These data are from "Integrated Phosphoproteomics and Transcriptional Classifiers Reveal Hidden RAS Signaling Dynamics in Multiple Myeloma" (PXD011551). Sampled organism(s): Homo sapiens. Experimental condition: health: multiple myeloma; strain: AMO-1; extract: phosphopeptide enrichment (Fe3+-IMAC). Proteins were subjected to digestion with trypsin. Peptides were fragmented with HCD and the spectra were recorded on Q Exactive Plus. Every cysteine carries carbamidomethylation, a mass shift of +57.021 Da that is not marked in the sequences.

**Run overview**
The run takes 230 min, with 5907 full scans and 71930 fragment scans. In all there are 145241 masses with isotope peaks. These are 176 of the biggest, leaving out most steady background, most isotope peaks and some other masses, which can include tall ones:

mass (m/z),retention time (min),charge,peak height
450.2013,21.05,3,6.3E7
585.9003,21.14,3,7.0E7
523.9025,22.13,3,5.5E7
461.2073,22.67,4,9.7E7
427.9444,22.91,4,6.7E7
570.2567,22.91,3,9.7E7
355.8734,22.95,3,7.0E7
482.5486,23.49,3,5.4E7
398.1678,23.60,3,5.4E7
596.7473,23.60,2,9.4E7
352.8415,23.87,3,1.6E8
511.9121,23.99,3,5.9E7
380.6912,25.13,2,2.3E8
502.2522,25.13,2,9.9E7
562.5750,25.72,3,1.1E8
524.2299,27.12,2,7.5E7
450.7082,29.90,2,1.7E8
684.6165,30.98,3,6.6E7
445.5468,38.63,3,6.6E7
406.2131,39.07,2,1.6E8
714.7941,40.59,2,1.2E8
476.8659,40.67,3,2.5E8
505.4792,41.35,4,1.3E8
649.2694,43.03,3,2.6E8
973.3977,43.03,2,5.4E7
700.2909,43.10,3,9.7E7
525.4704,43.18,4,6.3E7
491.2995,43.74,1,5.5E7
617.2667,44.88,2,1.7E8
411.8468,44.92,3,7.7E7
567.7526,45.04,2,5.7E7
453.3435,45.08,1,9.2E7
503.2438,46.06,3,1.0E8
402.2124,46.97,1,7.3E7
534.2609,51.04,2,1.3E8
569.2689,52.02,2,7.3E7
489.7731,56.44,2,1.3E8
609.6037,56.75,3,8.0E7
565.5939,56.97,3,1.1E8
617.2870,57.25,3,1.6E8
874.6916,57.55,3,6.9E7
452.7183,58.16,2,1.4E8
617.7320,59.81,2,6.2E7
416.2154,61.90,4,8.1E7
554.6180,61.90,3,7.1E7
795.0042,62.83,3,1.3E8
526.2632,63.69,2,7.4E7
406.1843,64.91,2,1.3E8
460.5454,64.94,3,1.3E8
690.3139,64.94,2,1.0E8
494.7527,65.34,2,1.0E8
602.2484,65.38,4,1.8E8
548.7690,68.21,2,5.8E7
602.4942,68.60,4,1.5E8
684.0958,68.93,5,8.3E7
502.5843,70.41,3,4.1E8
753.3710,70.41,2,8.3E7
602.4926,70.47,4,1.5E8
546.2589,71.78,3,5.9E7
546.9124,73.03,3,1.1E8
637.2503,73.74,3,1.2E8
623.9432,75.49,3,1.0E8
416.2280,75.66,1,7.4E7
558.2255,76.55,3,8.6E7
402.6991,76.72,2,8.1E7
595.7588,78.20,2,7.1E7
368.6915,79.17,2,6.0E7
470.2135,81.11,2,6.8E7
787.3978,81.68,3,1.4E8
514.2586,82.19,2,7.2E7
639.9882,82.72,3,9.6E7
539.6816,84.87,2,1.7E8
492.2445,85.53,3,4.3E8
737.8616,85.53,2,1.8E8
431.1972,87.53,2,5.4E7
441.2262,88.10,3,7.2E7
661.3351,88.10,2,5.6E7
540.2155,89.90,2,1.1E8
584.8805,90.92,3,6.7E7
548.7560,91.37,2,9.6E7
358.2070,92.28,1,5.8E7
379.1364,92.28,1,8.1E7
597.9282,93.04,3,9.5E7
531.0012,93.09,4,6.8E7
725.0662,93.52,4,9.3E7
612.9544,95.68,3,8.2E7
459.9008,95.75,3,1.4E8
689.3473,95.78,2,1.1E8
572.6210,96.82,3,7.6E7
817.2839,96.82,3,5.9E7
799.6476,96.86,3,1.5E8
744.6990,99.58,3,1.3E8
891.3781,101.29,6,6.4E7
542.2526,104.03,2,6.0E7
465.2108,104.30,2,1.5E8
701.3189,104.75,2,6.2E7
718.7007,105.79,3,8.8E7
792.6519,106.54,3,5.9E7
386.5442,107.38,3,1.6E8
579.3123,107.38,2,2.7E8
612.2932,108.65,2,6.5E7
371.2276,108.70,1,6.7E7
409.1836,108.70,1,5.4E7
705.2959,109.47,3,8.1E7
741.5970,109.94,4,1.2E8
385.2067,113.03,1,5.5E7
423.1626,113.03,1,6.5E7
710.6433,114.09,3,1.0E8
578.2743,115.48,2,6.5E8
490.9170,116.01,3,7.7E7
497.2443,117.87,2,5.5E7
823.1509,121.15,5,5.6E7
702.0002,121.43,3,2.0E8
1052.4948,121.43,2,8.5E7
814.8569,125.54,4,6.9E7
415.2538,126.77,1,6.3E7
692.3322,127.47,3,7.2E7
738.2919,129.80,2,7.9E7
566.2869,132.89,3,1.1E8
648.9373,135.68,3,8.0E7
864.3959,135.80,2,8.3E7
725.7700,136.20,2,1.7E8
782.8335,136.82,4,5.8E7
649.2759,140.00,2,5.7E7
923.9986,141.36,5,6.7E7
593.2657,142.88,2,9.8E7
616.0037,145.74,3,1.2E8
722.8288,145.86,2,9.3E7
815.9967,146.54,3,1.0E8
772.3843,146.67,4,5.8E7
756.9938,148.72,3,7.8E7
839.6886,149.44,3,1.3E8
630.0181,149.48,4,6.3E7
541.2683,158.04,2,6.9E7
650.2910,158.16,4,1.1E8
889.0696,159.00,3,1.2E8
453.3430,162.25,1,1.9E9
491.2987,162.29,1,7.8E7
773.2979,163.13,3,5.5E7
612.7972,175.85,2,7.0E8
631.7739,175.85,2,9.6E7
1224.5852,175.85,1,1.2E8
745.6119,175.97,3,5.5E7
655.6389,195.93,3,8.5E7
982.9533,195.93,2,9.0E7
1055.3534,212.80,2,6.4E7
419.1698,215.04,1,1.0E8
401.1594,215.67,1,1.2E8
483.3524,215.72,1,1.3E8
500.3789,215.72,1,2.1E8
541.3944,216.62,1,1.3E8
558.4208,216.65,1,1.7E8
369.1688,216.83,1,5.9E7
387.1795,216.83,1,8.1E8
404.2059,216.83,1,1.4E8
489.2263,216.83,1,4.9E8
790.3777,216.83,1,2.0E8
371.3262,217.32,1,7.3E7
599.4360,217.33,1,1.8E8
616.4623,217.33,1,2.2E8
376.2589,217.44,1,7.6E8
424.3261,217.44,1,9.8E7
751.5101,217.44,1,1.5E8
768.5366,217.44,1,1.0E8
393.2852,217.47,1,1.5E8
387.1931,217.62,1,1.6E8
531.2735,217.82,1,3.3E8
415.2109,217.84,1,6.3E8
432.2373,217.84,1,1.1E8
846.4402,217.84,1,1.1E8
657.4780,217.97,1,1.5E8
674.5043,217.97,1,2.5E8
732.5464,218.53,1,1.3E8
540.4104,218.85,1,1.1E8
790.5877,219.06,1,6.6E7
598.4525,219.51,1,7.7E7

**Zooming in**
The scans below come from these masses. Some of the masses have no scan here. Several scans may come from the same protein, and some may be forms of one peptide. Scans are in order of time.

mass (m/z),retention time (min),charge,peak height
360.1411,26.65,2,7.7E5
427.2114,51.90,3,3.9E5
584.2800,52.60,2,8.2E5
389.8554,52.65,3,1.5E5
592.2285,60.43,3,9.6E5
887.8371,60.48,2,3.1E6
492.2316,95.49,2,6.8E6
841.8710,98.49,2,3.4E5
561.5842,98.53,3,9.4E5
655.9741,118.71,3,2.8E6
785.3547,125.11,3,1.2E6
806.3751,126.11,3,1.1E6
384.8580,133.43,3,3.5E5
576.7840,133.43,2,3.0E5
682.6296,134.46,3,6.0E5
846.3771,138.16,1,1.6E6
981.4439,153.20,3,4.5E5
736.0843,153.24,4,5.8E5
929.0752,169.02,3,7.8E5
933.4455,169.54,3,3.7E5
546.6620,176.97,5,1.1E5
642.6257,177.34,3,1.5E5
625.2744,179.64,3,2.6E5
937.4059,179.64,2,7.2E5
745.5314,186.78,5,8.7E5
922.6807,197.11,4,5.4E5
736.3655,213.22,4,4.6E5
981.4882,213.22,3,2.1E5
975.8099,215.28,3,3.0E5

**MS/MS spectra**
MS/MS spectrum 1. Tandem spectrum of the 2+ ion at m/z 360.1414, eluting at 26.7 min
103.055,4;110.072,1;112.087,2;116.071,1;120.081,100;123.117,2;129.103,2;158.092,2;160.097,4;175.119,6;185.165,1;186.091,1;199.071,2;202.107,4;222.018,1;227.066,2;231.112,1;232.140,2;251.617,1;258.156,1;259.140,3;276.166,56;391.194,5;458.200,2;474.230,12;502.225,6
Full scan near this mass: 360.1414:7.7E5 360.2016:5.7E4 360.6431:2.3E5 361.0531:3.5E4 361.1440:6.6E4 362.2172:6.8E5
Matches: unknown

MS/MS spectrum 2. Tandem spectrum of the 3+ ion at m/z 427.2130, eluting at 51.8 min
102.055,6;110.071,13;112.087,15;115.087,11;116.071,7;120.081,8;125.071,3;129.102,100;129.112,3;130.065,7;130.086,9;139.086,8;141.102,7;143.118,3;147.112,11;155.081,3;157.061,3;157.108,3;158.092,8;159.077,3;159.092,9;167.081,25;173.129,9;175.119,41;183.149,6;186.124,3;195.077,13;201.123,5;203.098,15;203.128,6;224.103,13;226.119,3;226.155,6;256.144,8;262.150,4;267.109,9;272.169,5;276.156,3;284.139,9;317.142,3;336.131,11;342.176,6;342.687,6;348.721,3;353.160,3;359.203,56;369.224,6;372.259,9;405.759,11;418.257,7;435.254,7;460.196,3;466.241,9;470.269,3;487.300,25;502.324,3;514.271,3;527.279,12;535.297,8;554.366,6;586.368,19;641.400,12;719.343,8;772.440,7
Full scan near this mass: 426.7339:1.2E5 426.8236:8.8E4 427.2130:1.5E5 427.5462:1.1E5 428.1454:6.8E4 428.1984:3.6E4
Matches:
1. KDS(+79.97)PWVKPSR [near certain, 99%]
Fragment assignments: 112.087 = immonium R-NH3, 129.112 = immonium R, 157.108 = y1-H2O, 158.092 = y1-NH3, 159.092 = immonium W, 175.119 = y1, 226.119 = b2-H2O, 262.150 = y2, 342.176 = y3-NH3, 359.203 = y3, 435.254 = y7++, 470.269 = y4-NH3, 487.300 = y4, 527.279 = y9-H3PO4++, 586.368 = y5, 772.440 = y6

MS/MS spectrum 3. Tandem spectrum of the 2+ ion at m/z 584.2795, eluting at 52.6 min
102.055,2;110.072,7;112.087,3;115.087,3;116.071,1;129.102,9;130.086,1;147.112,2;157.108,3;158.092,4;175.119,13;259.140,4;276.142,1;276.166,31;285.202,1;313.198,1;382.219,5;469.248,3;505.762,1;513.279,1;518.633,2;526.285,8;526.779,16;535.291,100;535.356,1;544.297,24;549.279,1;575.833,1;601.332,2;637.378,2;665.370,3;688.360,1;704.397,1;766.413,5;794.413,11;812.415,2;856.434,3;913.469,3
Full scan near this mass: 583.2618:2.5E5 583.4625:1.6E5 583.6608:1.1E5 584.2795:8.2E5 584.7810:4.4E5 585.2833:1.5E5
Matches:
1. RGVS(+79.97)SPVETR [very likely, 95%]
Fragment assignments: 102.055 = immonium E, 112.087 = immonium R-NH3, 157.108 = y1-H2O, 158.092 = y1-NH3, 175.119 = y1, 259.140 = y2-NH3, 276.166 = y2, 285.202 = a3, 313.198 = b3, 382.219 = b4-H3PO4, 469.248 = b5-H3PO4, 535.291 = precursor-H3PO4++, 601.332 = y5, 665.370 = b7-H3PO4, 688.360 = y6, 794.413 = b8-H3PO4, 913.469 = y9-H3PO4

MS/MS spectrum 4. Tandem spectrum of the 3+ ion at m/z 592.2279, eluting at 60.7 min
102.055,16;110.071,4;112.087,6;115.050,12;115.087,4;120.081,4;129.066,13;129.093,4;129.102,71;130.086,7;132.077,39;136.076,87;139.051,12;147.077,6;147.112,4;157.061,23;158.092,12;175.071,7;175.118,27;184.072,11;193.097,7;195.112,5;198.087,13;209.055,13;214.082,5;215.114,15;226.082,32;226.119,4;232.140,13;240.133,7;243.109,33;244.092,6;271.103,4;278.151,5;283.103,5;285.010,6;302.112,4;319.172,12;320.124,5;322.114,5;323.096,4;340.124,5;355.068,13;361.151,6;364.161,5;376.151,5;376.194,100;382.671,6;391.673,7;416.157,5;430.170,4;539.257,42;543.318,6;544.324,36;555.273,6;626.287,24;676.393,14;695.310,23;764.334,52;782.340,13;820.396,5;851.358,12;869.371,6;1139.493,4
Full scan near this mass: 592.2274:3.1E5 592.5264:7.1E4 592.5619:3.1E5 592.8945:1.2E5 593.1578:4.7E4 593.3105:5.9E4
Matches:
1. NQGGYGGSSSSS(+79.97)SYGSGR [very likely, 90%]
2. NQGGYGGSSSS(+79.97)SSYGSGR [long shot, 10%]
Localization is not certain.
Fragment assignments, assuming the first: 112.087 = immonium R-NH3, 115.050 = internal GG, 136.076 = immonium Y, 147.077 = internal SS-CO, 157.061 = internal SS-H2O, 158.092 = y1-NH3, 175.071 = internal SS, 175.118 = y1, 215.114 = a2, 226.082 = b2-NH3, 232.140 = y2, 243.109 = b2, 283.103 = b3-NH3, 319.172 = y3, 340.124 = b4-NH3, 376.194 = y4, 391.673 = y8-H3PO4++, 539.257 = y5, 626.287 = y6, 695.310 = y7-H3PO4, 782.340 = y8-H3PO4, 869.371 = y9-H3PO4

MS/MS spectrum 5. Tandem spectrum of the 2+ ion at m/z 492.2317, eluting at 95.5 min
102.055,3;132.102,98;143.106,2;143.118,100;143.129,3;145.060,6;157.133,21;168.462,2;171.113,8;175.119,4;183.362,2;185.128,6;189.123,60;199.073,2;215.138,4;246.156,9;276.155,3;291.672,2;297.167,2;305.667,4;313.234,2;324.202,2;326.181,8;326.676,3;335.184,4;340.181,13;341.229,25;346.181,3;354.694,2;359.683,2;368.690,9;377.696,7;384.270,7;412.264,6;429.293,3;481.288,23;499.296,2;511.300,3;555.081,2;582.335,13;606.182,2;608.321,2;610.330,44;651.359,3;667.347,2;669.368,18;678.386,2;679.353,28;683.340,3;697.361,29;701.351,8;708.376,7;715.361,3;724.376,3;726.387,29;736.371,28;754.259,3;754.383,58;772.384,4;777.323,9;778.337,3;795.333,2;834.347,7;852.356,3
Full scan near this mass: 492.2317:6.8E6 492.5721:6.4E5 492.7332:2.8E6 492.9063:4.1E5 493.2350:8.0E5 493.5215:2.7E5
Matches:
1. ALRAS(+79.97)ESGI [near certain, 99%]
Fragment assignments: 102.055 = immonium E, 132.102 = y1, 145.060 = internal SG, 157.133 = a2, 171.113 = y2-H2O, 185.128 = b2, 189.123 = y2, 276.155 = y3, 305.667 = b6-H3PO4++, 313.234 = a3, 324.202 = b3-NH3, 341.229 = b3, 377.696 = b8-H3PO4++, 384.270 = a4, 412.264 = b4, 481.288 = b5-H3PO4, 610.330 = b6-H3PO4, 697.361 = b7-H3PO4, 701.351 = y7-H3PO4, 754.383 = b8-H3PO4, 777.323 = b7-H2O, 795.333 = b7, 834.347 = b8-H2O, 852.356 = b8

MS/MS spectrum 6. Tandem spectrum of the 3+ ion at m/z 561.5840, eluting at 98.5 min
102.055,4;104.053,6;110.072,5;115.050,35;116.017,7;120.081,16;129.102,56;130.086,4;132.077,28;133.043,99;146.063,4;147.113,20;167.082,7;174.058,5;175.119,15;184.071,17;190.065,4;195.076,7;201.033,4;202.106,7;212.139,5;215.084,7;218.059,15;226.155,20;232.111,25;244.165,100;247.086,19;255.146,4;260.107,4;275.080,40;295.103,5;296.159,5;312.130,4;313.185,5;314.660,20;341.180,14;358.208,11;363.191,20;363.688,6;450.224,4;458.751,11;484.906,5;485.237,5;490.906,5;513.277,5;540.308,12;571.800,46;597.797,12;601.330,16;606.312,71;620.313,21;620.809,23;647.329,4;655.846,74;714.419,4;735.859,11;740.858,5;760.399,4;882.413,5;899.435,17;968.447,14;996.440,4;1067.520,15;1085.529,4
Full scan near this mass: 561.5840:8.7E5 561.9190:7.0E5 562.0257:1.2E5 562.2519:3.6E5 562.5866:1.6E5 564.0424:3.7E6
Matches:
1. GGCVS(+79.97)PERGPTFNPK [near certain, 99%]
Fragment assignments: 102.055 = immonium E, 115.050 = b2, 120.081 = immonium F, 129.102 = y1-H2O, 130.086 = y1-NH3, 133.043 = immonium C(cam), 147.113 = y1, 190.065 = internal GC-CO, 218.059 = internal GC, 226.155 = y2-H2O, 232.111 = internal CV-CO, 244.165 = y2, 247.086 = a3, 260.107 = internal CV, 275.080 = b3, 341.180 = y3-NH3, 358.208 = y3, 458.751 = y8++, 571.800 = y10++, 606.312 = y11-H3PO4++, 655.846 = y12-H3PO4++, 735.859 = y13-H3PO4++, 760.399 = y7

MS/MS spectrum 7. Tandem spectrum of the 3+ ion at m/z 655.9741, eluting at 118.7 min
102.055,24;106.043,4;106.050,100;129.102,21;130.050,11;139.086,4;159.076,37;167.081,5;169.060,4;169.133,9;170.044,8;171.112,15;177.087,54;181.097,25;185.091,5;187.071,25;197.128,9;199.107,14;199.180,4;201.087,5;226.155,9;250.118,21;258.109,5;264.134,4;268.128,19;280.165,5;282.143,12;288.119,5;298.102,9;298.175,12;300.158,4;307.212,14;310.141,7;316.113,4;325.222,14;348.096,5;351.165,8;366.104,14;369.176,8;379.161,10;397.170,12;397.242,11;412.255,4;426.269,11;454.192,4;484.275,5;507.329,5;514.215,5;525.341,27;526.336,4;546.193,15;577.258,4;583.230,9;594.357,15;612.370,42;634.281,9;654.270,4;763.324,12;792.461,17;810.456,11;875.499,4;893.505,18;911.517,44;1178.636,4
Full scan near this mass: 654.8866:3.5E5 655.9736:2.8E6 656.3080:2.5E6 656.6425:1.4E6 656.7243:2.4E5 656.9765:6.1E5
Matches:
1. KPVTVSPTTPTS(+79.97)PTEGEAS [likely, 80%]
2. KPVTVSPTTPT(+79.97)SPTEGEAS [long shot, 15%]
Localization is not certain.
Fragment assignments, assuming the first: 102.055 = immonium E, 106.050 = y1, 159.076 = y2-H2O, 167.081 = internal SP-H2O, 169.060 = internal EG-H2O, 169.133 = internal PV-CO, 171.112 = internal PT-CO, 177.087 = y2, 181.097 = internal PT-H2O, 185.091 = internal SP, 187.071 = internal EG, 197.128 = internal PV, 199.107 = internal PT, 201.087 = internal EA, 226.155 = b2, 258.109 = internal GEA, 288.119 = y3-H2O, 298.102 = internal EGE-H2O, 298.175 = b6-NH3++, 307.212 = b3-H2O, 316.113 = internal EGE, 325.222 = b3, 348.096 = internal PTS(+79.97)-H2O, 366.104 = internal PTS(+79.97), 397.242 = internal PVTV, 426.269 = b4, 484.275 = internal PVTVS, 507.329 = b5-H2O, 514.215 = internal PTEGE, 525.341 = b5, 594.357 = b6-H2O, 612.370 = b6, 792.461 = b8-H2O, 893.505 = b9-H2O, 911.517 = b9, 1178.636 = b12-H3PO4

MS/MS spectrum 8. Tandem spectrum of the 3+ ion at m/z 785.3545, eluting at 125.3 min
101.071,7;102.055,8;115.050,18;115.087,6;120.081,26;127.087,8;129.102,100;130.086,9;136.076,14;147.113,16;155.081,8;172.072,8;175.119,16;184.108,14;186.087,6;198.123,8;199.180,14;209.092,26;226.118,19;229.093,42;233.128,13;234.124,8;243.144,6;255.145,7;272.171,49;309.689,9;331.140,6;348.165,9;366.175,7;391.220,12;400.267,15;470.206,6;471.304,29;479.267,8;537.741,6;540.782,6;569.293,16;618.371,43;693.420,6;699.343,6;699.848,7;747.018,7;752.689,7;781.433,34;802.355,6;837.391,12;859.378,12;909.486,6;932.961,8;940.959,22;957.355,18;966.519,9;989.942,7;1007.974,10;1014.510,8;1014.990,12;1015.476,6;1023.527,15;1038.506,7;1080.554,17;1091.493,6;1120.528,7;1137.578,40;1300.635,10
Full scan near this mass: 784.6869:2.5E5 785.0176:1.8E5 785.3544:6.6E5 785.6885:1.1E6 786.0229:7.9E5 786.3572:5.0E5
Matches:
1. GGNFGGRS(+79.97)SGPYGGGGQYFAKPR [toss-up, 60%]
2. GGNFGGRSS(+79.97)GPYGGGGQYFAKPR [toss-up, 40%]
Localization is not certain.
Fragment assignments, assuming the first: 101.071 = immonium Q, 115.050 = b2, 120.081 = immonium F, 127.087 = internal GP-CO, 136.076 = immonium Y, 155.081 = internal GP, 172.072 = internal GN, 175.119 = y1, 186.087 = internal GQ, 229.093 = b3, 255.145 = y2-NH3, 272.171 = y2, 309.689 = y5++, 391.220 = y6++, 400.267 = y3, 471.304 = y4, 540.782 = y10++, 569.293 = y11++, 618.371 = y5, 699.343 = y13++, 699.848 = y13++ iso1, 752.689 = precursor-H3PO4+++, 781.433 = y6, 802.355 = b9-H3PO4, 859.378 = b10-H3PO4, 909.486 = y7, 940.959 = y19-H3PO4++, 957.355 = b10, 966.519 = y8, 989.942 = y19++, 1023.527 = y9, 1080.554 = y10, 1137.578 = y11, 1300.635 = y12

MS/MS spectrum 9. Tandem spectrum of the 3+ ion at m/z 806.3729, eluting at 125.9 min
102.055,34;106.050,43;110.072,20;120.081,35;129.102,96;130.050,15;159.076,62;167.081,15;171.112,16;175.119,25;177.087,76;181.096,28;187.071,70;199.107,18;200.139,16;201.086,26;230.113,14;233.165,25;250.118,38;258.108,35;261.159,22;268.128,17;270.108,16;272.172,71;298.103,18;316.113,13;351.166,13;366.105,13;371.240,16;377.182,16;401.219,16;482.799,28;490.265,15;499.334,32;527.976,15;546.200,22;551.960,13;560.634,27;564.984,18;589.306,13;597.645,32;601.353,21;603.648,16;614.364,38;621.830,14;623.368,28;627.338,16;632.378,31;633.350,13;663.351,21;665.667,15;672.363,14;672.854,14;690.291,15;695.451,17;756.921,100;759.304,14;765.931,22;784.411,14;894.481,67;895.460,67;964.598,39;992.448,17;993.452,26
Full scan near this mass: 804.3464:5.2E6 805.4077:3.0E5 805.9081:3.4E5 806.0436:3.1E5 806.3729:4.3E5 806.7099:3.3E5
Matches:
1. ITRKPVTVS(+79.97)PTTPTS(+79.97)PTEGEAS at M+1 [toss-up, 40%]
2. ITRKPVTVS(+79.97)PTT(+79.97)PTSPTEGEAS at M+1 [long shot, 20%]
3. ITRKPVTVS(+79.97)PT(+79.97)TPTSPTEGEAS at M+1 [long shot, 15%]
4. ITRKPVTVS(+79.97)PTTPT(+79.97)SPTEGEAS at M+1 [long shot, 5%]
Localization is not certain.
Fragment assignments, assuming the first: 102.055 = immonium E, 106.050 = y1, 159.076 = y2-H2O, 177.087 = y2, 258.108 = internal GEA, 298.103 = internal EGE-H2O, 316.113 = internal EGE, 366.105 = internal S(+79.97)PT, 371.240 = b3, 482.799 = b9-H3PO4++, 499.334 = b4, 621.830 = b11-H2O++, 632.378 = b12-H3PO4++, 672.363 = b12-H2O++, 672.854 = b12-NH3++, 690.291 = y7, 695.451 = b6, 964.598 = b9-H3PO4

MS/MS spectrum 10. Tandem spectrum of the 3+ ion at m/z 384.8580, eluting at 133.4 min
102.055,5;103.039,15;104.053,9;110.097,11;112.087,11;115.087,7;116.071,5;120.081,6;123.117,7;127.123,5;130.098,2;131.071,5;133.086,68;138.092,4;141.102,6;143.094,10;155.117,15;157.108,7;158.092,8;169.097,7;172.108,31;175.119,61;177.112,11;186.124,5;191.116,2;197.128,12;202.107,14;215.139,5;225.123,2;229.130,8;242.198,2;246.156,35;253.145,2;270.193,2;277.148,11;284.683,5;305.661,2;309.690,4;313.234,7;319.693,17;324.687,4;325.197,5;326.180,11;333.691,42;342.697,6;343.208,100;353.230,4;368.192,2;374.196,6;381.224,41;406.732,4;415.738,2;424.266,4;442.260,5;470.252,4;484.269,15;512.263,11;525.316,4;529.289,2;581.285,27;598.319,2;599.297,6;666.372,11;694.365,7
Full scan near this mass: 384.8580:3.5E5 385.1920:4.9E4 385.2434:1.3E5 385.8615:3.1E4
Matches:
1. ELRMS(+79.97)LPAR [near certain, 99%]
Fragment assignments: 102.055 = a1, 104.053 = immonium M, 112.087 = immonium R-NH3, 141.102 = internal PA-CO, 157.108 = y1-H2O, 158.092 = y1-NH3, 169.097 = internal PA, 172.108 = y3++, 175.119 = y1, 191.116 = b3-H2O++, 215.139 = a2, 225.123 = b2-H2O, 229.130 = y2-NH3, 242.198 = internal LR-CO, 246.156 = y2, 270.193 = internal LR, 325.197 = y3-H2O, 326.180 = y3-NH3, 343.208 = y3, 381.224 = b3-H2O, 406.732 = y7-H3PO4++, 512.263 = y8++, 525.316 = y5-H3PO4, 599.297 = b5-H3PO4

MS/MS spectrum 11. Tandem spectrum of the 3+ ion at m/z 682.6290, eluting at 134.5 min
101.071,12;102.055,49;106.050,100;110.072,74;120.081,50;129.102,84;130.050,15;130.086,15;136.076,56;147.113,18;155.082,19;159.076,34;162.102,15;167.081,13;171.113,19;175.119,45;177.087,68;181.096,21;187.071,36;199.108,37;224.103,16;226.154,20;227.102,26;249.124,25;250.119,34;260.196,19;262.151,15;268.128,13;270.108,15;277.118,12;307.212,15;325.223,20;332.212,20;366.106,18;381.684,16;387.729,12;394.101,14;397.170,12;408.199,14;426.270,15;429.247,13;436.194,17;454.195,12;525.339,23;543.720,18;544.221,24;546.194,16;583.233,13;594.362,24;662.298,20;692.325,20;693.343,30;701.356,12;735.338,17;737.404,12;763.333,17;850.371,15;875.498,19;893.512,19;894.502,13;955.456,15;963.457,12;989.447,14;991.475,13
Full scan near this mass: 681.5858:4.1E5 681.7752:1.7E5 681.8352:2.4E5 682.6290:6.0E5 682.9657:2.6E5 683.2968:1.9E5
Matches:
1. KPVTVS(+79.97)PTTPTS(+79.97)PTEGEAS [toss-up, 60%]
2. KPVTVS(+79.97)PTTPT(+79.97)SPTEGEAS [long shot, 10%]
3. KPVTVS(+79.97)PTTPTSPT(+79.97)EGEAS [long shot, 10%]
Localization is not certain.
Fragment assignments, assuming the first: 102.055 = immonium E, 106.050 = y1, 159.076 = y2-H2O, 177.087 = y2, 226.154 = b2, 307.212 = b3-H2O, 325.223 = b3, 366.106 = internal S(+79.97)PT, 426.270 = b4, 525.339 = b5, 594.362 = b6-H3PO4, 692.325 = b6, 893.512 = b9-H3PO4, 991.475 = b9

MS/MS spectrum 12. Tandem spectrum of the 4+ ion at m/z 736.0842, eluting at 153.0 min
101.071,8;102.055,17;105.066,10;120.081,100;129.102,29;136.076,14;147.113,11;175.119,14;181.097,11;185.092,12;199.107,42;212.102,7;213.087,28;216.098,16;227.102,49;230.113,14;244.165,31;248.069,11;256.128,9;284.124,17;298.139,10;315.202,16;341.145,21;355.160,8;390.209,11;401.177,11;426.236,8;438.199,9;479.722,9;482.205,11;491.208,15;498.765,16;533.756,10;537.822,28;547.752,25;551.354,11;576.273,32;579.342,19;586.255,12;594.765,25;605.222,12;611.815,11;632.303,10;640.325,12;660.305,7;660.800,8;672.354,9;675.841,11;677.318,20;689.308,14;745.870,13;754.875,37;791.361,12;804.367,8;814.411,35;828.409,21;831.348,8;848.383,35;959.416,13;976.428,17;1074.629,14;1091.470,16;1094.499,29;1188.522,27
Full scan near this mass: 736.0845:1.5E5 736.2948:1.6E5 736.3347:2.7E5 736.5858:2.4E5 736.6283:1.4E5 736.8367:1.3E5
Matches:
1. REDS(+79.97)RGSLIPEGATGFPDQGNTGENTR [toss-up, 50%]
2. REDSRGS(+79.97)LIPEGATGFPDQGNTGENTR [toss-up, 50%]
Localization is not certain.
Fragment assignments, assuming the first: 101.071 = immonium Q, 102.055 = immonium E, 120.081 = immonium F, 175.119 = y1, 185.092 = internal PD-CO, 199.107 = internal PE-CO, 212.102 = internal GAT-H2O, 213.087 = internal PD, 216.098 = internal NT, 227.102 = internal PE, 230.113 = internal GAT, 284.124 = internal PEG, 341.145 = internal PDQ, 355.160 = internal PEGA, 390.209 = y3, 401.177 = b3, 479.722 = y9-H2O++, 482.205 = b8-H2O++, 491.208 = b8++, 498.765 = b9-H3PO4++, 547.752 = b9++, 576.273 = y5, 586.255 = y11-NH3++, 594.765 = y11++, 611.815 = b11-H3PO4++, 640.325 = b12-H3PO4++, 660.800 = b11++, 675.841 = b13-H3PO4++, 677.318 = y6, 689.308 = b12++, 754.875 = b15-H3PO4++, 791.361 = y7, 828.409 = b16-H3PO4++, 848.383 = y8, 959.416 = y9-NH3, 1091.470 = y10, 1094.499 = b9, 1188.522 = y11

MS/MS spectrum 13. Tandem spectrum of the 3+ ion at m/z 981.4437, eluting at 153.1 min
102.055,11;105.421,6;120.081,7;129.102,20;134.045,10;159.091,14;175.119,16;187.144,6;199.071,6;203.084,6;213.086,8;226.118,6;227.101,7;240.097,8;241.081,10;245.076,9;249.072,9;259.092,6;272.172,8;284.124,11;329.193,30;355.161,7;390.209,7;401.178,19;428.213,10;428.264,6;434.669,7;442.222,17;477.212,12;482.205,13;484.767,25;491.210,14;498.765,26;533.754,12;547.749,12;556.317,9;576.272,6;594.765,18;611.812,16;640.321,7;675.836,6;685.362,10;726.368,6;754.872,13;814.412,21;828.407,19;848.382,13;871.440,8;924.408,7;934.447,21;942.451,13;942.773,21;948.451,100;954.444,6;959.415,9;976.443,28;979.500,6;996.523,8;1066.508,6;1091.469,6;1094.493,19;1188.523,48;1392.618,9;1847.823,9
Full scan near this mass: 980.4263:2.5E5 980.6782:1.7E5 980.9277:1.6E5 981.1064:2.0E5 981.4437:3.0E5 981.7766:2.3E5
Matches:
1. REDS(+79.97)RGSLIPEGATGFPDQGNTGENTR at M+1 [toss-up, 60%]
2. REDSRGS(+79.97)LIPEGATGFPDQGNTGENTR at M+1 [toss-up, 40%]
Localization is not certain.
Fragment assignments, assuming the first: 102.055 = immonium E, 120.081 = immonium F, 175.119 = y1, 213.086 = internal PD, 227.101 = internal PE, 245.076 = internal ED, 284.124 = internal PEG, 355.161 = internal PEGA, 390.209 = y3, 401.178 = b3, 434.669 = b7++, 442.222 = b8-H3PO4++, 482.205 = b8-H2O++, 491.210 = b8++, 498.765 = b9-H3PO4++, 547.749 = b9++, 576.272 = y5, 594.765 = y11++, 611.812 = b11-H3PO4++, 640.321 = b12-H3PO4++, 675.836 = b13-H3PO4++, 726.368 = b14-H3PO4++, 754.872 = b15-H3PO4++, 828.407 = b16-H3PO4++, 848.382 = y8, 924.408 = y18++, 934.447 = b18-H3PO4++, 948.451 = precursor-H3PO4+++, 959.415 = y9-NH3, 976.443 = y9, 996.523 = b9-H3PO4, 1066.508 = a9, 1091.469 = y10, 1094.493 = b9, 1188.523 = y11, 1392.618 = y13, 1847.823 = y18

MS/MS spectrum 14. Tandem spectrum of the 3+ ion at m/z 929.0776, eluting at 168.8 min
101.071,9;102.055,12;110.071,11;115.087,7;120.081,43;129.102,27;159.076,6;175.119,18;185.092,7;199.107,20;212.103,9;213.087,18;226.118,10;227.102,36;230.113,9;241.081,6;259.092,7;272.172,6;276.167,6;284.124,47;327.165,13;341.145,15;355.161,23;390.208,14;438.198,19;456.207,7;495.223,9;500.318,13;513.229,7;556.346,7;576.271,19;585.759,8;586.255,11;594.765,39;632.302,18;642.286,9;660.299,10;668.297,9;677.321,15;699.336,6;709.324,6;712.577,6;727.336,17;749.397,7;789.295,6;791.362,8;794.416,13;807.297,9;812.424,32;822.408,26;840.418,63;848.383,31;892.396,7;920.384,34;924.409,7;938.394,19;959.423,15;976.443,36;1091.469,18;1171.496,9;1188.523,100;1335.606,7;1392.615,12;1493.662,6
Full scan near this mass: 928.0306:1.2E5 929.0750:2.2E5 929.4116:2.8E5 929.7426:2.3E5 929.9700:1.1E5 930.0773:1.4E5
Matches:
1. EDS(+79.97)RGSLIPEGATGFPDQGNTGENTR [toss-up, 55%]
2. EDSRGS(+79.97)LIPEGATGFPDQGNTGENTR [toss-up, 45%]
Localization is not certain.
Fragment assignments, assuming the first: 101.071 = immonium Q, 102.055 = a1, 120.081 = immonium F, 159.076 = internal TG, 175.119 = y1, 185.092 = internal PD-CO, 199.107 = internal PE-CO, 212.103 = internal GAT-H2O, 213.087 = internal PD, 227.102 = internal PE, 230.113 = internal GAT, 276.167 = y2, 284.124 = internal PEG, 341.145 = internal PDQ, 355.161 = internal PEGA, 390.208 = y3, 456.207 = internal PEGAT, 513.229 = internal PEGATG, 576.271 = y5, 585.759 = y11-H2O++, 586.255 = y11-NH3++, 594.765 = y11++, 660.299 = y6-NH3, 668.297 = y12++, 677.321 = y6, 727.336 = b7-H3PO4, 791.362 = y7, 807.297 = b7-H2O, 840.418 = b8-H3PO4, 848.383 = y8, 920.384 = b8-H2O, 924.409 = y18++, 938.394 = b8, 959.423 = y9-NH3, 976.443 = y9, 1091.469 = y10, 1171.496 = y11-NH3, 1188.523 = y11, 1392.615 = y13, 1493.662 = y14

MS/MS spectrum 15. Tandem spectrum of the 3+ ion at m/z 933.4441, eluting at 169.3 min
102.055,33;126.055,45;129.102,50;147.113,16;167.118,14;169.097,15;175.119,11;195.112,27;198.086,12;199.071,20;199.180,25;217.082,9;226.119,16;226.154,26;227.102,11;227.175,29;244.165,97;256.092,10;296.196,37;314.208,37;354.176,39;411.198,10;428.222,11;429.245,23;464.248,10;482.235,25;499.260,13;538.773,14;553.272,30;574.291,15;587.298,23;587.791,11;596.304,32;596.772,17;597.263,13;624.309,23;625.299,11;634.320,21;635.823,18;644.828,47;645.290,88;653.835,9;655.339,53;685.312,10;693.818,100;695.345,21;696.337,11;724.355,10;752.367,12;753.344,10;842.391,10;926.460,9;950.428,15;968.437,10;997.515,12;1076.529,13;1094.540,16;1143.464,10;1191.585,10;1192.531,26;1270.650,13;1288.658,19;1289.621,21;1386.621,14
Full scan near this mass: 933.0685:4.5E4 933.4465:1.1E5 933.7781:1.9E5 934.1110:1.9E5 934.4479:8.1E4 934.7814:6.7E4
Matches:
1. LLSMPGAQGAAAAGSEPPPATTS(+79.97)PEGQPK [likely, 80%]
2. LLSMPGAQGAAAAGSEPPPAT(+79.97)TSPEGQPK [long shot, 5%]
Localization is not certain.
Fragment assignments, assuming the first: 102.055 = immonium E, 129.102 = y1-H2O, 147.113 = y1, 167.118 = internal PP-CO, 169.097 = internal PA, 195.112 = internal PP, 199.071 = internal SE-H2O, 199.180 = a2, 217.082 = internal SE, 226.119 = internal QP, 226.154 = y2-H2O, 227.102 = internal EP, 227.175 = b2, 244.165 = y2, 296.196 = b3-H2O, 314.208 = b3, 354.176 = internal PGAQ, 411.198 = internal PGAQG, 429.245 = y4, 464.248 = internal PPPAT, 482.235 = internal PGAQGA, 596.304 = y12-H3PO4++, 596.772 = y11++, 644.828 = y13-H3PO4++, 645.290 = y12++, 655.339 = y6, 685.312 = y13-NH3++, 693.818 = y13++, 724.355 = y7-H3PO4, 997.515 = b11, 1094.540 = y11-H3PO4, 1191.585 = y12-H3PO4, 1192.531 = y11, 1288.658 = y13-H3PO4, 1386.621 = y13

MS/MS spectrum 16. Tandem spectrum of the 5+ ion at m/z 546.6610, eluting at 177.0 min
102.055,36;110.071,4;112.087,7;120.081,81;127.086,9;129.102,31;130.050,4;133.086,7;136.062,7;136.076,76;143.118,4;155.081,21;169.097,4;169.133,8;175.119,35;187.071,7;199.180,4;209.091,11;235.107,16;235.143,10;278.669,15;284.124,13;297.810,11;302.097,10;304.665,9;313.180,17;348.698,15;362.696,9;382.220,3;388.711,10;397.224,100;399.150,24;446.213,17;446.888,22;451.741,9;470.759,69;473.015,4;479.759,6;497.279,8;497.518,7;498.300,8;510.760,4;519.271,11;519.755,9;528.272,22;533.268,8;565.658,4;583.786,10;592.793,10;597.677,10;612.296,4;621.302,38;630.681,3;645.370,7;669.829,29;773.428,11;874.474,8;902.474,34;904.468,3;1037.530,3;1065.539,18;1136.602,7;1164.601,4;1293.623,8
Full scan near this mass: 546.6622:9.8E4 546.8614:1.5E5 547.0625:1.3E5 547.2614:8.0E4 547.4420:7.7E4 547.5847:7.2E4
Matches:
1. LIRDFQEYVEPGEDFPAS(+79.97)PQRR [near certain, 99%]
Fragment assignments: 102.055 = immonium E, 112.087 = immonium R-NH3, 120.081 = immonium F, 127.086 = internal PG-CO, 136.076 = immonium Y, 155.081 = internal PG, 169.097 = internal PA, 175.119 = y1, 187.071 = internal GE, 199.180 = a2, 278.669 = y4++, 284.124 = internal EPG, 297.810 = y7+++, 302.097 = internal GED, 313.180 = y5-H3PO4++, 348.698 = y6-H3PO4++, 382.220 = internal PQR, 397.224 = y7-H3PO4++, 399.150 = internal PGED, 446.213 = y7++, 451.741 = b7++, 470.759 = y8-H3PO4++, 498.300 = b4, 519.755 = y8++, 528.272 = y9-H3PO4++, 533.268 = b8++, 592.793 = y10-H3PO4++, 621.302 = y11-H3PO4++, 645.370 = b5, 669.829 = y12-H3PO4++, 773.428 = b6, 874.474 = a7, 902.474 = b7, 1065.539 = b8, 1136.602 = a9, 1164.601 = b9, 1293.623 = b10

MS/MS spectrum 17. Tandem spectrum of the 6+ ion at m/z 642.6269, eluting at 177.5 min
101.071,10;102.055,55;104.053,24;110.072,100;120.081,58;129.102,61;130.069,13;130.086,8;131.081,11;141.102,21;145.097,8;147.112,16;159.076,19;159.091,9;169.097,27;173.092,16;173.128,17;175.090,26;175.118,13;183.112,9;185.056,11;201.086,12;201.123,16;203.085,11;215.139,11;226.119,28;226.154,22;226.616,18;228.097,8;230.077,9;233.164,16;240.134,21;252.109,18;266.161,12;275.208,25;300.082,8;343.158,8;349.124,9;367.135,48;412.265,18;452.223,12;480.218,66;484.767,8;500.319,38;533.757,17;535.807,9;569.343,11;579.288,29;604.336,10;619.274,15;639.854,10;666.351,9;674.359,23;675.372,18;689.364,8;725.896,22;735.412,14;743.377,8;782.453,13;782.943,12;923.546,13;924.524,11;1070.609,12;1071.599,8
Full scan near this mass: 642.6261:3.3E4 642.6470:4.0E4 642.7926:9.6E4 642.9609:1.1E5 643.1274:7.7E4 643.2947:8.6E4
Matches:
1. HNDIVDS(+79.97)DSDAEDRGTLS(+79.97)AELTAAHFGGGGGLLHKK [long shot, 30%]
2. HNDIVDS(+79.97)DS(+79.97)DAEDRGTLSAELTAAHFGGGGGLLHKK [long shot, 20%]
3. HNDIVDSDS(+79.97)DAEDRGTLS(+79.97)AELTAAHFGGGGGLLHKK [long shot, 15%]
4. HNDIVDS(+79.97)DSDAEDRGT(+79.97)LSAELTAAHFGGGGGLLHKK [long shot, 15%]
Localization is not certain.
Fragment assignments, assuming the first: 102.055 = immonium E, 110.072 = immonium H, 120.081 = immonium F, 129.102 = y1-H2O, 130.086 = y1-NH3, 131.081 = internal GT-CO, 145.097 = internal TA-CO, 147.112 = y1, 159.076 = internal GT, 173.092 = internal TA, 201.086 = internal AE, 215.139 = internal TL, 230.077 = internal ND, 252.109 = b2, 266.161 = internal HK, 275.208 = y2, 343.158 = internal NDI, 349.124 = b3-H2O, 367.135 = b3, 412.265 = y3, 452.223 = a4, 480.218 = b4, 535.807 = y11++, 579.288 = b5, 604.336 = y12++, 639.854 = y13++, 675.372 = y14++, 725.896 = y15++, 923.546 = y10, 1070.609 = y11

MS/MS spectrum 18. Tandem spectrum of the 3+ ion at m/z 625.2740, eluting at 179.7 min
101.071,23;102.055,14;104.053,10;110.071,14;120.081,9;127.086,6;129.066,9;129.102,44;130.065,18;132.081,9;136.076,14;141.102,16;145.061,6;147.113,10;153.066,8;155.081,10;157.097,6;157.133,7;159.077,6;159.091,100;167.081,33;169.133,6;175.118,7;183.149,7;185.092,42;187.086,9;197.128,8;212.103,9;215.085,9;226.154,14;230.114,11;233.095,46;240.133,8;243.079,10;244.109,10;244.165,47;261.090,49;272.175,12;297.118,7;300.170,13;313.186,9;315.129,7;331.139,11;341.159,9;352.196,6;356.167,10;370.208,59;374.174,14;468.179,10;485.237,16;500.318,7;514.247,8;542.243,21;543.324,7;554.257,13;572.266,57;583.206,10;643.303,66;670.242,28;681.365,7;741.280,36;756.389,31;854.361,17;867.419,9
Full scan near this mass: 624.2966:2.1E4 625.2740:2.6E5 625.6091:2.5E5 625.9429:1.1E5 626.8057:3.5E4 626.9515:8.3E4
Matches:
1. EMLWGSSTQLASDGS(+79.97)PK [near certain, 99%]
Fragment assignments: 101.071 = immonium Q, 102.055 = a1, 104.053 = immonium M, 129.102 = y1-H2O, 145.061 = internal GS, 147.113 = y1, 157.097 = y3-H3PO4++, 159.077 = internal AS, 159.091 = immonium W, 212.103 = internal TQ-H2O, 226.154 = y2-H2O, 230.114 = internal TQ, 233.095 = a2, 243.079 = b2-H2O, 244.109 = internal WG, 244.165 = y2, 261.090 = b2, 272.175 = internal LW-CO, 300.170 = internal LW, 313.186 = y3-H3PO4, 331.139 = internal WGS, 356.167 = b3-H2O, 370.208 = y4-H3PO4, 374.174 = b3, 468.179 = y4, 485.237 = y5-H3PO4, 542.243 = y10++, 572.266 = y6-H3PO4, 583.206 = y5, 643.303 = y7-H3PO4, 670.242 = y6, 741.280 = y7, 756.389 = y8-H3PO4, 854.361 = y8

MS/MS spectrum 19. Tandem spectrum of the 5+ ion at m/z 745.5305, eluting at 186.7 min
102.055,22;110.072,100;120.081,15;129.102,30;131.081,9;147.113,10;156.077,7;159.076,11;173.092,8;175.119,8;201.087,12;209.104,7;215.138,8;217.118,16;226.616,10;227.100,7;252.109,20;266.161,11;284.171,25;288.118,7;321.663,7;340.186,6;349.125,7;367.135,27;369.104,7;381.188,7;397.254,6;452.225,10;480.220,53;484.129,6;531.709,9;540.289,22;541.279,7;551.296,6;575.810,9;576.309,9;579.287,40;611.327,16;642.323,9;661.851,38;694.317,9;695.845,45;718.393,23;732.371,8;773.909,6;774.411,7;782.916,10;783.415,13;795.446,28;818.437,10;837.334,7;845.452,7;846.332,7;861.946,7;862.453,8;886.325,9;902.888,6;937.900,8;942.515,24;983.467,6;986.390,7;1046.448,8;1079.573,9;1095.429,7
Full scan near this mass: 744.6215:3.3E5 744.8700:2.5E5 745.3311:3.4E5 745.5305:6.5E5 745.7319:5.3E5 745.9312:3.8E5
Matches:
1. HNDIVDS(+79.97)DS(+79.97)DAEDRGTLSAELTAAHFGGGGGLLHK at M+1 [toss-up, 40%]
2. HNDIVDSDS(+79.97)DAEDRGT(+79.97)LSAELTAAHFGGGGGLLHK at M+1 [long shot, 20%]
3. HNDIVDS(+79.97)DSDAEDRGT(+79.97)LSAELTAAHFGGGGGLLHK at M+1 [long shot, 20%]
4. HNDIVDSDS(+79.97)DAEDRGTLS(+79.97)AELTAAHFGGGGGLLHK at M+1 [long shot, 5%]
Localization is not certain.
Fragment assignments, assuming the first: 102.055 = immonium E, 110.072 = immonium H, 120.081 = immonium F, 129.102 = y1-H2O, 131.081 = internal GT-CO, 147.113 = y1, 159.076 = internal GT, 173.092 = internal TA, 201.087 = internal AE, 209.104 = internal AH, 215.138 = internal TL, 252.109 = b2, 266.161 = y2-H2O, 284.171 = y2, 288.118 = internal SAE, 349.125 = b3-H2O, 367.135 = b3, 381.188 = internal TAAH, 397.254 = y3, 452.225 = a4, 480.220 = b4, 540.289 = y11++, 551.296 = a5, 575.810 = y12++, 576.309 = y12++ iso1, 579.287 = b5, 611.327 = y13++, 661.851 = y14++, 694.317 = b6, 718.393 = y15++, 773.909 = y16-H2O++, 774.411 = y16-H2O++ iso1, 782.916 = y16++, 783.415 = y16++ iso1, 795.446 = y9, 818.437 = y17++, 861.946 = y18++, 862.453 = y18++ iso1, 942.515 = y10, 1079.573 = y11, 1095.429 = b20-H3PO4++

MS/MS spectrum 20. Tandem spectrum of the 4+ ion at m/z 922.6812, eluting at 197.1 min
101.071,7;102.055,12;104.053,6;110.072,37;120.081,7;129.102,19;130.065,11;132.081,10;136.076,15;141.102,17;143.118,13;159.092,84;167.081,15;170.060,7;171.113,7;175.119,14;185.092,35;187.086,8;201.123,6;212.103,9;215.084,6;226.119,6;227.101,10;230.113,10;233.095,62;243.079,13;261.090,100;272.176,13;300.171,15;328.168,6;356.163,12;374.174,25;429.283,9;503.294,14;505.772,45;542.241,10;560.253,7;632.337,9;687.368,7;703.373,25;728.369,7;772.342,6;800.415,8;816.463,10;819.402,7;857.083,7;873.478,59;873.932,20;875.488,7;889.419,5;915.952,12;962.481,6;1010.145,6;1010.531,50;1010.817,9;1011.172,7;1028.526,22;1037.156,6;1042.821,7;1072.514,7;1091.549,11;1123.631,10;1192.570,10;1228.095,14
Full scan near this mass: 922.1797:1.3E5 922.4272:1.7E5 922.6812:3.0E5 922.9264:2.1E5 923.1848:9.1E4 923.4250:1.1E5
Matches:
1. EMLWGSSTQLASDGS(+79.97)PKGSSPESYIHGIAESQLR at M+2 [very likely, 90%]
2. EMLWGSSTQLAS(+79.97)DGSPKGSSPESYIHGIAESQLR at M+2 [long shot, 5%]
Localization is not certain.
Fragment assignments, assuming the first: 101.071 = immonium Q, 102.055 = a1, 104.053 = immonium M, 110.072 = immonium H, 136.076 = immonium Y, 143.118 = internal GI-CO, 159.092 = immonium W, 167.081 = internal SP-H2O, 171.113 = internal GI, 175.119 = y1, 185.092 = internal SP, 212.103 = internal TQ-H2O, 227.101 = internal PE, 230.113 = internal TQ, 233.095 = a2, 243.079 = b2-H2O, 261.090 = b2, 272.176 = internal LW-CO, 300.171 = internal LW, 356.163 = b3-H2O, 374.174 = b3, 503.294 = y4, 505.772 = y9++, 542.241 = b4-H2O, 560.253 = b4, 632.337 = y5, 687.368 = y12++, 703.373 = y6, 800.415 = y14++, 816.463 = y7, 873.478 = y8, 889.419 = y25+++, 915.952 = y17++, 1010.531 = y9, 1028.526 = y19++, 1042.821 = y30+++, 1091.549 = y21-H3PO4++, 1123.631 = y10, 1192.570 = y23-H3PO4++, 1228.095 = y24-H3PO4++

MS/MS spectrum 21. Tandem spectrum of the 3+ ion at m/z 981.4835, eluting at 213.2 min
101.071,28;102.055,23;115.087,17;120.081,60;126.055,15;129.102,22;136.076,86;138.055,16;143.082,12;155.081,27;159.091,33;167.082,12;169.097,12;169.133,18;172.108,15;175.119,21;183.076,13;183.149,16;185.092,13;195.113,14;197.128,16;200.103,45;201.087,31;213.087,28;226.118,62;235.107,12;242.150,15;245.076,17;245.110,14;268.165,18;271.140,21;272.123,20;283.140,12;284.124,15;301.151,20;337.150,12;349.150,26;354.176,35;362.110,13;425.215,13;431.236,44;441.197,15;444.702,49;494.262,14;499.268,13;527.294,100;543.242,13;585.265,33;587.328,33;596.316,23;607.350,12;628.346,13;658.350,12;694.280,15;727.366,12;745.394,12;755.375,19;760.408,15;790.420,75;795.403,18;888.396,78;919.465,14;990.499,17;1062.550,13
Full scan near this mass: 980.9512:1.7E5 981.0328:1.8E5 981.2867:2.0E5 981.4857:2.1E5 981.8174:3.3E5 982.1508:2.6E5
Matches:
1. QATPLLYALAAEAEAAAQAAEPPS(+79.97)PPASR [very likely, 90%]
Fragment assignments: 101.071 = a1, 102.055 = immonium E, 115.087 = internal AA-CO, 136.076 = immonium Y, 143.082 = internal AA, 169.097 = internal PA, 172.108 = a2, 175.119 = y1, 183.076 = b2-NH3, 195.113 = internal PP, 200.103 = b2, 201.087 = internal AE, 235.107 = internal YA, 271.140 = internal AAQ, 272.123 = internal AAE, 283.140 = b3-H2O, 284.124 = b3-NH3, 301.151 = b3, 362.110 = internal PPS(+79.97), 444.702 = y8++, 494.262 = b5-NH3, 527.294 = y5, 596.316 = y6-H3PO4, 607.350 = b6-NH3, 790.420 = y8-H3PO4, 888.396 = y8, 919.465 = y9-H3PO4, 990.499 = y10-H3PO4

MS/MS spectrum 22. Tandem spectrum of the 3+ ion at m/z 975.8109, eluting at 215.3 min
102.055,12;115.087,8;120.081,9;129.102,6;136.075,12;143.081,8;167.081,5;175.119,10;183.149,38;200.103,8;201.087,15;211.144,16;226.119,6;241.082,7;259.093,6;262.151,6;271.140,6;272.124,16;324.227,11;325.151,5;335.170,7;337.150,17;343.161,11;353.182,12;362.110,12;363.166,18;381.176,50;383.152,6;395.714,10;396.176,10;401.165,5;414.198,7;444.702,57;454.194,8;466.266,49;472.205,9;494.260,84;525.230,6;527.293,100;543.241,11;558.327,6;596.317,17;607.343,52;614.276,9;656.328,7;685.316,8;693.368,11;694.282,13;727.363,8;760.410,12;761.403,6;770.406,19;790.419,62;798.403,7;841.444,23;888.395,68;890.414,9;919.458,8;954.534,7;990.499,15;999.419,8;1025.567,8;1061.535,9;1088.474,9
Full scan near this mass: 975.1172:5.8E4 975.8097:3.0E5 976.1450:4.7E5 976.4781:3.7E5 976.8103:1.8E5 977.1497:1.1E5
Against scan 21, the neutral mass is about 17.02 Da lighter. Recurring here: that scan's y1, y5, y8 and y8++.
Matches:
1. (-17.03)-QATPLLYALAAEAEAAAQAAEPPS(+79.97)PPASR [near certain, 99%]
Fragment assignments: 102.055 = immonium E, 115.087 = internal AA-CO, 136.075 = immonium Y, 143.081 = internal AA, 175.119 = y1, 183.149 = internal PL-CO, 200.103 = internal AQ, 201.087 = internal AE, 211.144 = internal PL, 262.151 = y2, 271.140 = internal AAQ, 272.124 = internal AAE, 324.227 = internal PLL, 343.161 = internal AAEA, 353.182 = a4, 362.110 = internal PPS(+79.97), 363.166 = b4-H2O, 381.176 = b4, 395.714 = y8-H3PO4++, 396.176 = y7++, 401.165 = internal AEAE, 444.702 = y8++, 466.266 = a5, 494.260 = b5, 527.293 = y5, 558.327 = internal PLLYA, 596.317 = y6-H3PO4, 607.343 = b6, 693.368 = y7-H3PO4, 770.406 = b7, 790.419 = y8-H3PO4, 841.444 = b8, 888.395 = y8, 919.458 = y9-H3PO4, 954.534 = b9, 990.499 = y10-H3PO4, 999.419 = y9-H2O, 1025.567 = b10, 1061.535 = y11-H3PO4, 1088.474 = y10

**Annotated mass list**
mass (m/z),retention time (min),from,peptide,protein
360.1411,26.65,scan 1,unknown,-
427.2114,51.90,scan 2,KDS(+79.97)PWVKPSR,EHMT2
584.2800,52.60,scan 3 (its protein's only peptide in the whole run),RGVS(+79.97)SPVETR,BICD1 (rests on one peptide)
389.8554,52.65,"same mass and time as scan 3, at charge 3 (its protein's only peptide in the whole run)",RGVS(+79.97)SPVETR,BICD1 (rests on one peptide)
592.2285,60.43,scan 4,NQGGYGGSSSSS(+79.97)SYGSGR (site uncertain),HNRNPA1 (or a close relative)
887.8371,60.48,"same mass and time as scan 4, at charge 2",NQGGYGGSSSSS(+79.97)SYGSGR (site uncertain),HNRNPA1 (or a close relative)
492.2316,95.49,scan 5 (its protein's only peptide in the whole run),ALRAS(+79.97)ESGI,ADGRE5 (rests on one peptide)
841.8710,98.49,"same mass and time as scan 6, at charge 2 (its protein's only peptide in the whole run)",GGCVS(+79.97)PERGPTFNPK,ZNF777 (rests on one peptide)
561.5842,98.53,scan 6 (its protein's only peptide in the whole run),GGCVS(+79.97)PERGPTFNPK,ZNF777 (rests on one peptide)
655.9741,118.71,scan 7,KPVTVSPTTPTS(+79.97)PTEGEAS (site uncertain),DYNC1LI1
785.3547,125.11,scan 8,GGNFGGRS(+79.97)SGPYGGGGQYFAKPR (site uncertain),HNRNPA1
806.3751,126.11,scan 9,ITRKPVTVS(+79.97)PTTPTS(+79.97)PTEGEAS at M+1 (site uncertain),DYNC1LI1
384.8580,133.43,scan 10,ELRMS(+79.97)LPAR,SHROOM1
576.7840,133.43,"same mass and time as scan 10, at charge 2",ELRMS(+79.97)LPAR,SHROOM1
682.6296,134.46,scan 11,KPVTVS(+79.97)PTTPTS(+79.97)PTEGEAS (uncertain),"DYNC1LI1, if the peptide is right"
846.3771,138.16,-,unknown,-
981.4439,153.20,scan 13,REDS(+79.97)RGSLIPEGATGFPDQGNTGENTR at M+1 (site uncertain),DOCK11
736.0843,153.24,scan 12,REDS(+79.97)RGSLIPEGATGFPDQGNTGENTR (site uncertain),DOCK11
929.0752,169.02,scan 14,EDS(+79.97)RGSLIPEGATGFPDQGNTGENTR (site uncertain),DOCK11
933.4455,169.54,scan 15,LLSMPGAQGAAAAGSEPPPATTS(+79.97)PEGQPK (site uncertain),EHMT2
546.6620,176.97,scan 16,LIRDFQEYVEPGEDFPAS(+79.97)PQRR,DYNC1LI1
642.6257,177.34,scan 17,HNDIVDS(+79.97)DSDAEDRGTLS(+79.97)AELTAAHFGGGGGLLHKK (only a guess),"NOP14, if the peptide is right"
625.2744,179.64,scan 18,EMLWGSSTQLASDGS(+79.97)PK,DOCK11
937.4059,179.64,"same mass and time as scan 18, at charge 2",EMLWGSSTQLASDGS(+79.97)PK,DOCK11
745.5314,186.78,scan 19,HNDIVDS(+79.97)DS(+79.97)DAEDRGTLSAELTAAHFGGGGGLLHK at M+1 (site uncertain),NOP14
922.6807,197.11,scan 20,EMLWGSSTQLASDGS(+79.97)PKGSSPESYIHGIAESQLR at M+2 (site uncertain),DOCK11
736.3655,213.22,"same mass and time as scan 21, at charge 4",QATPLLYALAAEAEAAAQAAEPPS(+79.97)PPASR,SHROOM1
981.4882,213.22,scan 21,QATPLLYALAAEAEAAAQAAEPPS(+79.97)PPASR,SHROOM1
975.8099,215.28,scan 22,(-17.03)-QATPLLYALAAEAEAAAQAAEPPS(+79.97)PPASR,SHROOM1

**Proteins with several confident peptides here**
- Scans 2 and 15: 2 peptides of Histone-lysine N-methyltransferase EHMT2 (EHMT2, Q96KQ7). These scans cover residues 151-179 and 348-357 of its 1210 residues.
- Scans 4 and 8: 2 peptides of Heterogeneous nuclear ribonucleoprotein A1 (HNRNPA1, P09651). These scans cover residues 330-370 of its 372 residues. 1 of the peptides could also come from a close relative.
- Scans 7, 9 and 16: 3 peptides of Cytoplasmic dynein 1 light intermediate chain 1 (DYNC1LI1, Q9Y6G9). These scans cover residues 190-211 and 502-523 of its 523 residues. Scan 11 may belong here too.
- Scans 10, 21 and 22: 2 peptides of Protein Shroom1 (SHROOM1, Q2M3G4). These scans cover residues 110-138 and 162-170 of its 852 residues.
- Scans 12, 13, 14, 18 and 20: 4 peptides of Dedicator of cytokinesis protein 11 (DOCK11, Q5JSL3). These scans cover residues 426-459 and 1234-1260 of its 2073 residues.